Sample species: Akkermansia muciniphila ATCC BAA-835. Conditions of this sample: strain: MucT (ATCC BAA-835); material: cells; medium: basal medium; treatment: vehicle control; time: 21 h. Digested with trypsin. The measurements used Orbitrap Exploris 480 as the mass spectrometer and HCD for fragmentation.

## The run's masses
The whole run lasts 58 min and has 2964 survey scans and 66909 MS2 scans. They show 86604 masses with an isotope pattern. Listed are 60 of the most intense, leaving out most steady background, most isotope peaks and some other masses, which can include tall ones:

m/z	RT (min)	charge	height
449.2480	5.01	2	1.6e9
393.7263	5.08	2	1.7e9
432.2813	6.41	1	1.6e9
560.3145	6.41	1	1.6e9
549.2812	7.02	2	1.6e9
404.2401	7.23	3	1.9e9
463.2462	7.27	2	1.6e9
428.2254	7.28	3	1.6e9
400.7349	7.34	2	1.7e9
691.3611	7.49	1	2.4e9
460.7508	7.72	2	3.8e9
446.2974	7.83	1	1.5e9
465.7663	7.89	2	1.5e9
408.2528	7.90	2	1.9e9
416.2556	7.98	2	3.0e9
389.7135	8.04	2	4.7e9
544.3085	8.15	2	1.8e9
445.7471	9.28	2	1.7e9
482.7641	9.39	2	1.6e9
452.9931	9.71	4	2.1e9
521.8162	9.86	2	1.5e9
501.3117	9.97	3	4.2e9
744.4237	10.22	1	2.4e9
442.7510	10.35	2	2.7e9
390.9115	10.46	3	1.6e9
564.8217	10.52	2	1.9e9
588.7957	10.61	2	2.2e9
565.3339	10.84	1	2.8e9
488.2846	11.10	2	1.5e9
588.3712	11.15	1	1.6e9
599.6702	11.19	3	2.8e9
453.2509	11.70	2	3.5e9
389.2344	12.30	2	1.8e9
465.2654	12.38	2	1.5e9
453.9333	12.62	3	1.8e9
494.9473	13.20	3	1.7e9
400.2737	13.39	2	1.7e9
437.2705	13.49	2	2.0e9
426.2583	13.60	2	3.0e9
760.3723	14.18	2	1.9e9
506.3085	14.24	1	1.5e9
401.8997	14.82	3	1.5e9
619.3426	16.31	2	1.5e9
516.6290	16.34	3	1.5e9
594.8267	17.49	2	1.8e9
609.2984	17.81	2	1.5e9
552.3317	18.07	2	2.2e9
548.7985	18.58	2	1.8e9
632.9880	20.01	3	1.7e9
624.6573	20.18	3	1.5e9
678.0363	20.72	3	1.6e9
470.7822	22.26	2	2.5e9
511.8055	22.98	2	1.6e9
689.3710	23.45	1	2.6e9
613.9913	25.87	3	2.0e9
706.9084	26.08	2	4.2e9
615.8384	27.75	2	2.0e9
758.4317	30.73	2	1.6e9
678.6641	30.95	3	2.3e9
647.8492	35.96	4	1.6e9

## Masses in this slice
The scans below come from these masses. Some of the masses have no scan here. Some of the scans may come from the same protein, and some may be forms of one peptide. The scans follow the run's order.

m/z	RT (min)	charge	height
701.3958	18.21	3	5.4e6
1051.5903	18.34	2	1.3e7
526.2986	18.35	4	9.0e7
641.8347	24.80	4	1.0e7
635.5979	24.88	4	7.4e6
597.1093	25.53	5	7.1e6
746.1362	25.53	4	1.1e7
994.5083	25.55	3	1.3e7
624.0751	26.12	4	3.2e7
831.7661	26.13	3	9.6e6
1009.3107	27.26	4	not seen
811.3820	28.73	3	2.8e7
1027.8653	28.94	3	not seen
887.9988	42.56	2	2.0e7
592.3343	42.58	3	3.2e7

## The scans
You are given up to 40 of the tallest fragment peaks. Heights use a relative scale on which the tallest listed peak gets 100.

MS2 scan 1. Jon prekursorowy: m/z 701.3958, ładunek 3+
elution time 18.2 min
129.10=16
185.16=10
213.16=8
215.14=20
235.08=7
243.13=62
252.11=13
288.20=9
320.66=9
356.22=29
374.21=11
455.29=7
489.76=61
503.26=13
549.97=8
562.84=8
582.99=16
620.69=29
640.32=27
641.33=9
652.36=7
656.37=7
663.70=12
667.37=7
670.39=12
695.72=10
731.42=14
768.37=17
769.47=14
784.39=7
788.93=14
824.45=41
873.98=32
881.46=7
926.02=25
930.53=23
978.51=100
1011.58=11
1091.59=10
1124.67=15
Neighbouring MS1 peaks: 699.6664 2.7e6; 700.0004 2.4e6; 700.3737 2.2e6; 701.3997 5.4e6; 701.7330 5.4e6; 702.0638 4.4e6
Identified fragments: 374.21 (y4), 503.26 (y5), 640.32 (y6), 320.66 (y6++), 768.37 (y7), 881.46 (y8), 978.51 (y9), 489.76 (y9++), 1091.59 (y10), 667.37 (y12++), 731.42 (y13++), 788.93 (y14++), 824.45 (y15++), 873.98 (y16++), 582.99 (y16+++), 930.53 (y17++), 620.69 (y17+++), 663.70 (y18+++), 243.13 (b2), 356.22 (b3), 455.29 (b4), 1011.58 (b9), 1124.67 (b10), 562.84 (b10++), 215.14 (a2), 695.72 (p-NH3+++), 185.16 (int IV-CO), 213.16 (int IV)
Suggested sequence: LEIVADKNKIPLQHEAAGR
Assignment confidence: 99%
From: Peptidase M42 family protein (Amuc_0537, B2UP05)

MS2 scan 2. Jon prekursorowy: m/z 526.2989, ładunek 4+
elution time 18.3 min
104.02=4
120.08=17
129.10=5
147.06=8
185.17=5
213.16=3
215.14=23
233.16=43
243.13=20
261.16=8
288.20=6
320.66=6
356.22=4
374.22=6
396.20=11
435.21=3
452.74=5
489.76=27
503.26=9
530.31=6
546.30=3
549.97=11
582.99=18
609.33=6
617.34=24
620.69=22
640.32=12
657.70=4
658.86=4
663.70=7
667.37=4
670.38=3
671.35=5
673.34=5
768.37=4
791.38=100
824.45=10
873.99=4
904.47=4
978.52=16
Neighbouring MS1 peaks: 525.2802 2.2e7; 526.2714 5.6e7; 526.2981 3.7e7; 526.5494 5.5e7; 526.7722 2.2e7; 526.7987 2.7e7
The same neutral mass as scan 1, in a different charge state and at about the same time. Recurring here: that scan's y9, y9++, y12++, y15++, y16++, y16+++, y17+++ and y18+++.
Identified fragments: 374.22 (y4), 503.26 (y5), 640.32 (y6), 320.66 (y6++), 768.37 (y7), 978.52 (y9), 489.76 (y9++), 546.30 (y10++), 667.37 (y12++), 824.45 (y15++), 549.97 (y15+++), 873.99 (y16++), 582.99 (y16+++), 620.69 (y17+++), 663.70 (y18+++), 243.13 (b2), 356.22 (b3), 658.86 (y12-NH3++), 215.14 (a2), 185.17 (int IV-CO), 213.16 (int IV)
Suggested sequence: LEIVADKNKIPLQHEAAGR
Assignment confidence: 99%
From: Peptidase M42 family protein (Amuc_0537, B2UP05)

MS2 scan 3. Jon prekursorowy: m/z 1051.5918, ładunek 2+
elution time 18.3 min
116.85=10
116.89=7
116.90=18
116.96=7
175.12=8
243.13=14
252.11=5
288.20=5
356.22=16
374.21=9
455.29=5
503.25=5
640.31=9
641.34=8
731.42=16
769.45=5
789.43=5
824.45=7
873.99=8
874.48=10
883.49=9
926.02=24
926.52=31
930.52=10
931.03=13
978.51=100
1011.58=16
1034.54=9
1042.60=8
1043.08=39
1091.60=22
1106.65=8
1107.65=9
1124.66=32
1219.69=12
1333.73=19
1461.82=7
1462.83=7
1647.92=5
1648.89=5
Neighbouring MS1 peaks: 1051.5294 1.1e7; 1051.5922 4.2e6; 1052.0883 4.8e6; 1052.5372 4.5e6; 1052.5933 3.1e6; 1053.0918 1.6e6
Same neutral mass as scan 2, in a different charge state and at about the same time. Shared peaks include that scan's b2, b3, y4, y5, y6, y9, y15++ and y16++.
Identified fragments: 175.12 (y1), 374.21 (y4), 503.25 (y5), 640.31 (y6), 978.51 (y9), 1091.60 (y10), 1219.69 (y11), 1333.73 (y12), 1461.82 (y13), 731.42 (y13++), 824.45 (y15++), 873.99 (y16++), 930.52 (y17++), 243.13 (b2), 356.22 (b3), 455.29 (b4), 641.34 (b6), 769.45 (b7), 883.49 (b8), 1011.58 (b9), 1124.66 (b10), 1106.65 (b10-H2O), 1107.65 (b10-NH3), 1043.08 (p-NH3++), 874.48 (y16++ iso1), 931.03 (y17++ iso1)
Suggested sequence: LEIVADKNKIPLQHEAAGR
Assignment confidence: 99%
From: Peptidase M42 family protein (Amuc_0537, B2UP05)

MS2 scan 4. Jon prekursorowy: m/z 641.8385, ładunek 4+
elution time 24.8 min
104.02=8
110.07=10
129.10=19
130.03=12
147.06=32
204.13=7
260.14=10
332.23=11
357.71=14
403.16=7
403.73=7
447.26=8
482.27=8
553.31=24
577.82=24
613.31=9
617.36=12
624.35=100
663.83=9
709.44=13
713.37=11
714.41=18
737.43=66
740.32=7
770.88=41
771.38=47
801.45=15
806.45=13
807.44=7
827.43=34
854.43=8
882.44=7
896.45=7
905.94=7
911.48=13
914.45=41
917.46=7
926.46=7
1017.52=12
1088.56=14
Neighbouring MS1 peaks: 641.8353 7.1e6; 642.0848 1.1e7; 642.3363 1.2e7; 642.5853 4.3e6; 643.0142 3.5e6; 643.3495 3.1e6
Identified fragments: 204.13 (y2), 332.23 (y3), 447.26 (y4), 617.36 (y6), 714.41 (y7), 357.71 (y7++), 801.45 (y8), 1017.52 (y10), 1088.56 (y11), 613.31 (y12++), 663.83 (y13++), 713.37 (y14++), 770.88 (y15++), 827.43 (y16++), 914.45 (y17++), 482.27 (b4), 553.31 (b5), 624.35 (b6), 737.43 (b7), 911.48 (b8), 882.44 (b16++), 129.10 (y1-H2O), 905.94 (y17-NH3++), 709.44 (a7), 403.16 (int C(pam)ID), 110.07 (immonium H), 771.38 (y15++ iso1)
Suggested sequence: LRPDAAIC(pam)IDVTHATDSPGLDKGK
Assignment confidence: 90%
From: Peptidase M42 family protein (Amuc_0537, B2UP05)

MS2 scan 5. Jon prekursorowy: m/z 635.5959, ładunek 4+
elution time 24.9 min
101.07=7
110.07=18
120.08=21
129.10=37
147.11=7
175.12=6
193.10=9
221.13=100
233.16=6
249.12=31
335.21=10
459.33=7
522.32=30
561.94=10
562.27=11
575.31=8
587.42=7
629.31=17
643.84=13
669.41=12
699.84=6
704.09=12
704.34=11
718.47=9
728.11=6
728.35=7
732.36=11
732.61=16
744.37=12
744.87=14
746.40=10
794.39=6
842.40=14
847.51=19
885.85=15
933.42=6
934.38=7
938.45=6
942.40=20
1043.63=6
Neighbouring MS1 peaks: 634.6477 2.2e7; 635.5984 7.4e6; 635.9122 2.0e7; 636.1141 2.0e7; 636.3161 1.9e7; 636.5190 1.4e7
Identified fragments: 175.12 (y1), 669.41 (y6), 335.21 (y6++), 575.31 (y11++), 643.84 (y12++), 110.07 (immonium H), 120.08 (immonium F)
Suggested sequence: FGDIRLGGGPAVIHGTANHPNLVAR
Assignment confidence: 60%
From: Peptidase M42 family protein (Amuc_0537, B2UP05), if the peptide is right

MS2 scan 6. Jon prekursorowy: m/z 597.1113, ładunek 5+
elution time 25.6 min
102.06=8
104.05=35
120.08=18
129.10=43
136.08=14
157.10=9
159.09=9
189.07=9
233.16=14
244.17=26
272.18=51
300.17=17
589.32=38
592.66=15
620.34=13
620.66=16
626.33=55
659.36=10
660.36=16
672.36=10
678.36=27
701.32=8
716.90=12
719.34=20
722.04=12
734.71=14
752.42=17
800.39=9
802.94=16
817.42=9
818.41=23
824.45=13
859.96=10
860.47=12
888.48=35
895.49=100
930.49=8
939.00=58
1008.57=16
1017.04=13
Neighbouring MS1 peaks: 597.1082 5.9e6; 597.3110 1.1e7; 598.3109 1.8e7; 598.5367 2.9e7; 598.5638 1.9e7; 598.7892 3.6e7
Identified fragments: 244.17 (y2), 660.36 (y11++), 716.90 (y12++), 752.42 (y13++), 802.94 (y14++), 859.96 (y15++), 888.48 (y16++), 592.66 (y16+++), 939.00 (y17++), 626.33 (y17+++), 659.36 (y18+++), 1017.04 (y19++), 678.36 (y19+++), 722.04 (y20+++), 719.34 (b7), 818.41 (b8), 129.10 (y1-H2O), 930.49 (y17-NH3++), 300.17 (b3-H2O), 800.39 (b8-H2O), 233.16 (a2), 157.10 (int GV), 189.07 (int MG), 102.06 (immonium E), 104.05 (immonium M), 120.08 (immonium F), 860.47 (y15++ iso1)
Suggested sequence: FLGSQGEVMGVTGNTAIHLREPGEKEPK
Assignment confidence: 90%
From: Peptidase M42 family protein (Amuc_0537, B2UP05)

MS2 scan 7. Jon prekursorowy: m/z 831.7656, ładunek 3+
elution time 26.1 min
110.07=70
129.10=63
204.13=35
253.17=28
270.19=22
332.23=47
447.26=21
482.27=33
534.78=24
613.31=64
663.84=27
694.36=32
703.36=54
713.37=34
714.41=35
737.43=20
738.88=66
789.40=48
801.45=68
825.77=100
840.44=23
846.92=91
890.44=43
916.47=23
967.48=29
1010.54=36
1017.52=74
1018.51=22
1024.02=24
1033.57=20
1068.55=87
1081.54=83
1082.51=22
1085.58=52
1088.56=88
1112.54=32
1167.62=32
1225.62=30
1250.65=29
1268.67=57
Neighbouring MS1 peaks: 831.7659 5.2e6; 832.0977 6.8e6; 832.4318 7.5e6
Against scan 4, the neutral mass is about 71.05 Da lighter. Recurring here: scan 4's y4, y7, y8, y10, y11, y12++, y13++ and y14++. Moved by the same mass, divided by the ion's charge: scan 4's b8 to 840.44, b16++ to 846.92.
Identified fragments: 204.13 (y2), 332.23 (y3), 447.26 (y4), 714.41 (y7), 801.45 (y8), 916.47 (y9), 1017.52 (y10), 1088.56 (y11), 1225.62 (y12), 613.31 (y12++), 663.84 (y13++), 713.37 (y14++), 1112.54 (y22++), 270.19 (b2), 482.27 (b4), 737.43 (b7), 840.44 (b8), 1068.55 (b10), 534.78 (b10++), 1167.62 (b11), 1268.67 (b12), 703.36 (b13++), 738.88 (b14++), 789.40 (b15++), 846.92 (b16++), 890.44 (b17++), 967.48 (b19++), 1024.02 (b20++), 1081.54 (b21++), 129.10 (y1-H2O), 253.17 (b2-NH3), 1250.65 (b12-H2O), 694.36 (b13-H2O++), 825.77 (p-H2O+++), 110.07 (immonium H)
Suggested sequence: LRPDAAICIDVTHATDSPGLDKGK
Assignment confidence: 99%
From: Peptidase M42 family protein (Amuc_0537, B2UP05)

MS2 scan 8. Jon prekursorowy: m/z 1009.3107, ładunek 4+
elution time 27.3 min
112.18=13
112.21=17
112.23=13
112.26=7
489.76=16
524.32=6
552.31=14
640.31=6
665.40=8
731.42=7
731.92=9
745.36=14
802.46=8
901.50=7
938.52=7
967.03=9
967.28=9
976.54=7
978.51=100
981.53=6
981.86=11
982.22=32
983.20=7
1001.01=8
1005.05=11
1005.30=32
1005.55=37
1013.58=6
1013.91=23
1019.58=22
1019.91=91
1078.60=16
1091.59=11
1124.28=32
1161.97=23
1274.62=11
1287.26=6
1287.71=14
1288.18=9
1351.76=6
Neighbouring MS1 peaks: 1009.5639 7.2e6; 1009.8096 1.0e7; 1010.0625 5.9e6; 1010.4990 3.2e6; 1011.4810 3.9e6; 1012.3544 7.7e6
Against scan 3, this peptide measures about 1932.04 Da heavier. Shared peaks include scan 3's y6, y9, y10 and y13++.
Identified fragments: 640.31 (y6), 978.51 (y9), 489.76 (y9++), 1091.59 (y10), 731.42 (y13++), 552.31 (b7), 665.40 (b8), 802.46 (b9), 967.03 (b20++), 1019.58 (b30+++), 524.32 (a7), 1005.05 (p-NH3++++), 731.92 (y13++ iso1), 1005.30 (p-NH3++++ iso1), 1005.55 (p-NH3++++ iso2)
Suggested sequence: LGGGPAVIHGTANHPNLVARLEIVADKNKIPLQHEAAGR
Assignment confidence: 60%
From: Peptidase M42 family protein (Amuc_0537, B2UP05), if the peptide is right

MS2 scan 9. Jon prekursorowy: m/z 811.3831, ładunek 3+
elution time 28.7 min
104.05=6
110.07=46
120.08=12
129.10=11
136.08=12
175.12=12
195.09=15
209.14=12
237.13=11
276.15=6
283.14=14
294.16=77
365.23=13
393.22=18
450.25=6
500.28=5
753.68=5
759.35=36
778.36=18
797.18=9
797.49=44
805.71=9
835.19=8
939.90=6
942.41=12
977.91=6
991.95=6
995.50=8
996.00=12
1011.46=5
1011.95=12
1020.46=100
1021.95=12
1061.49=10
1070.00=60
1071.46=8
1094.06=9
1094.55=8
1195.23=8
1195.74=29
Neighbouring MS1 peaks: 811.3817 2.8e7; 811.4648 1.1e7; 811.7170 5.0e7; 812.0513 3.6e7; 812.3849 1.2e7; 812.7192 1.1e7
Identified fragments: 175.12 (y1), 942.41 (y16++), 991.95 (y17++), 1020.46 (y18++), 1070.00 (y19++), 759.35 (y20+++), 778.36 (y21+++), 294.16 (b3), 393.22 (b4), 450.25 (b5), 237.13 (y4-NH3++), 1011.46 (y18-H2O++), 1011.95 (y18-NH3++), 1061.49 (y19-NH3++), 276.15 (b3-H2O), 129.10 (a2), 365.23 (a4), 805.71 (p-NH3+++), 195.09 (int GH), 104.05 (immonium M), 110.07 (immonium H), 136.08 (immonium Y)
Suggested sequence: VGHVGVYCD(-h2o)GPMLM(ox)NENKLVCR
Assignment confidence: 20%
Other possibilities: VGHVGVYCDGPM(ox)LMNE(-h2o)NKLVCR [10%]; VGHVGVYCD(-h2o)GPM(ox)LMNENKLVCR [5%]
From: Peptidase M42 family protein (Amuc_0537, B2UP05), if the peptide is right

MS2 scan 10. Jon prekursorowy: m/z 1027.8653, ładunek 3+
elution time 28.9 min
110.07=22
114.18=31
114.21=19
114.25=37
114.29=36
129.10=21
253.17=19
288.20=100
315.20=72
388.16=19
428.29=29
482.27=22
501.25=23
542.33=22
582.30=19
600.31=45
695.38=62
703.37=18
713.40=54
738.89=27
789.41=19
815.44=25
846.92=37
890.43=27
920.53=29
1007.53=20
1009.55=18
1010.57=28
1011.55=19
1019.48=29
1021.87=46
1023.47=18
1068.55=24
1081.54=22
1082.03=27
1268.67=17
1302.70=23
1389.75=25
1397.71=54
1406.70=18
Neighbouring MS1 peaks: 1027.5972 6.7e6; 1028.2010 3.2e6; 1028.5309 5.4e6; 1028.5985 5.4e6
Relative to scan 7, the neutral mass is about 588.30 Da heavier. The peaks in common include scan 7's b10, b12, b13++, b14++, b15++, b16++, b17++ and b21++. Moved by the same mass, divided by the ion's charge: scan 7's y3 to 920.53 (y8 here), y7 to 1302.70 (y12 here), y8 to 1389.75 (y13 here), y14++ to 1007.53 (y19++ here), y22++ to 1406.70 (y27++ here).
Identified fragments: 288.20 (y2), 920.53 (y8), 1302.70 (y12), 1389.75 (y13), 695.38 (y13++), 1007.53 (y19++), 1406.70 (y27++), 482.27 (b4), 1068.55 (b10), 1268.67 (b12), 703.37 (b13++), 738.89 (b14++), 789.41 (b15++), 846.92 (b16++), 890.43 (b17++), 1081.54 (b21++), 1397.71 (b27++), 253.17 (b2-NH3), 1021.87 (p-H2O+++), 110.07 (immonium H)
Suggested sequence: LRPDAAICIDVTHATDSPGLDKGKFGDIR
Assignment confidence: 90%
From: Peptidase M42 family protein (Amuc_0537, B2UP05)

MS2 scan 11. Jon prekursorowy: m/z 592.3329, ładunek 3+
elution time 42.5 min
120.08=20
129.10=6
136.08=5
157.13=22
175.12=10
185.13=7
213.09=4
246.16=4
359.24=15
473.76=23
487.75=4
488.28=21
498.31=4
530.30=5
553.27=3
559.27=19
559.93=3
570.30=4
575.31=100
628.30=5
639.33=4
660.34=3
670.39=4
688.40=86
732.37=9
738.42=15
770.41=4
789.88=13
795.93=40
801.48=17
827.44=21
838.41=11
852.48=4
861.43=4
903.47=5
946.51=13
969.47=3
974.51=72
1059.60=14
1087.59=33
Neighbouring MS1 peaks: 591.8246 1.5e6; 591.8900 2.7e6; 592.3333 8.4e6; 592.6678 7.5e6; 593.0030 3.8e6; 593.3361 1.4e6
Identified fragments: 175.12 (y1), 246.16 (y2), 359.24 (y3), 488.28 (y4), 575.31 (y5), 688.40 (y6), 801.48 (y7), 738.42 (y13++), 795.93 (y14++), 852.48 (y15++), 185.13 (b2), 570.30 (b5), 770.41 (b7), 827.44 (b8), 974.51 (b9), 487.75 (b9++), 1087.59 (b10), 670.39 (y6-H2O), 553.27 (b5-NH3), 157.13 (a2), 946.51 (a9), 1059.60 (a10), 120.08 (immonium F)
Suggested sequence: ALDNRLSGFILSEIAR
Assignment confidence: 99%
From: Peptidase M42 family protein (Amuc_0537, B2UP05)

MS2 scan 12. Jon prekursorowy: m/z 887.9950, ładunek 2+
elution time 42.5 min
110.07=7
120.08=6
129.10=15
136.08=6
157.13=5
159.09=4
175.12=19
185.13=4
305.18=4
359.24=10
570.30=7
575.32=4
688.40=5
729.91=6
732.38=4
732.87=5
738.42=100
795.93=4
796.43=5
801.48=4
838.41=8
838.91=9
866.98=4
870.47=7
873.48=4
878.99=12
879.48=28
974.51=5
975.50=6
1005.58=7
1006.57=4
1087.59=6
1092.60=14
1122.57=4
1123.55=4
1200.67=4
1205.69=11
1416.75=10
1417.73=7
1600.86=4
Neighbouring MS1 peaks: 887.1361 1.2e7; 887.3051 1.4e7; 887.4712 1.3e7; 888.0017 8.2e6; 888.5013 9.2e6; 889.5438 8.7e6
Same neutral mass as scan 11, at another charge and at about the same time. The peaks in common include scan 11's b10, y1, y3, y5, y6, y7, y13++ and y14++.
Identified fragments: 175.12 (y1), 359.24 (y3), 575.32 (y5), 688.40 (y6), 801.48 (y7), 1005.58 (y9), 1092.60 (y10), 1205.69 (y11), 738.42 (y13++), 795.93 (y14++), 185.13 (b2), 570.30 (b5), 974.51 (b9), 1087.59 (b10), 1200.67 (b11), 1416.75 (b13), 1600.86 (b15), 729.91 (y13-NH3++), 157.13 (a2), 878.99 (p-H2O++), 879.48 (p-NH3++), 120.08 (immonium F), 796.43 (y14++ iso1)
Suggested sequence: ALDNRLSGFILSEIAR
Assignment confidence: 99%
From: Peptidase M42 family protein (Amuc_0537, B2UP05)

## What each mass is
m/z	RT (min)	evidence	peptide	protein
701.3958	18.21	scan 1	LEIVADKNKIPLQHEAAGR	Peptidase M42 family protein (B2UP05)
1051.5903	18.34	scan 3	LEIVADKNKIPLQHEAAGR	Peptidase M42 family protein (B2UP05)
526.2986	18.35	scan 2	LEIVADKNKIPLQHEAAGR	Peptidase M42 family protein (B2UP05)
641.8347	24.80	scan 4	LRPDAAIC(pam)IDVTHATDSPGLDKGK	Peptidase M42 family protein (B2UP05)
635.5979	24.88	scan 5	FGDIRLGGGPAVIHGTANHPNLVAR (uncertain)	Peptidase M42 family protein (B2UP05), if the peptide is right
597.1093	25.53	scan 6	FLGSQGEVMGVTGNTAIHLREPGEKEPK	Peptidase M42 family protein (B2UP05)
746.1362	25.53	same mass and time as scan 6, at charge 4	FLGSQGEVMGVTGNTAIHLREPGEKEPK	Peptidase M42 family protein (B2UP05)
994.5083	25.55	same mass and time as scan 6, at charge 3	FLGSQGEVMGVTGNTAIHLREPGEKEPK	Peptidase M42 family protein (B2UP05)
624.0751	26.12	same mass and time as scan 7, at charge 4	LRPDAAICIDVTHATDSPGLDKGK	Peptidase M42 family protein (B2UP05)
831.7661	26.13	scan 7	LRPDAAICIDVTHATDSPGLDKGK	Peptidase M42 family protein (B2UP05)
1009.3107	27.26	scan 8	LGGGPAVIHGTANHPNLVARLEIVADKNKIPLQHEAAGR (uncertain)	Peptidase M42 family protein (B2UP05), if the peptide is right
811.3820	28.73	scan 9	VGHVGVYCD(-h2o)GPMLM(ox)NENKLVCR (only a guess)	Peptidase M42 family protein (B2UP05), if the peptide is right
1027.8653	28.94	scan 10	LRPDAAICIDVTHATDSPGLDKGKFGDIR	Peptidase M42 family protein (B2UP05)
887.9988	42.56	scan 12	ALDNRLSGFILSEIAR	Peptidase M42 family protein (B2UP05)
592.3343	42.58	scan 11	ALDNRLSGFILSEIAR	Peptidase M42 family protein (B2UP05)

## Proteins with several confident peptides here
- Scans 1, 2, 3, 4, 6, 7, 10, 11 and 12: 5 peptides of Peptidase M42 family protein (Amuc_0537, B2UP05). These scans cover residues 106-133, 178-193, 228-256 and 277-295 of its 359 residues. Scans 5, 8 and 9 may belong here too.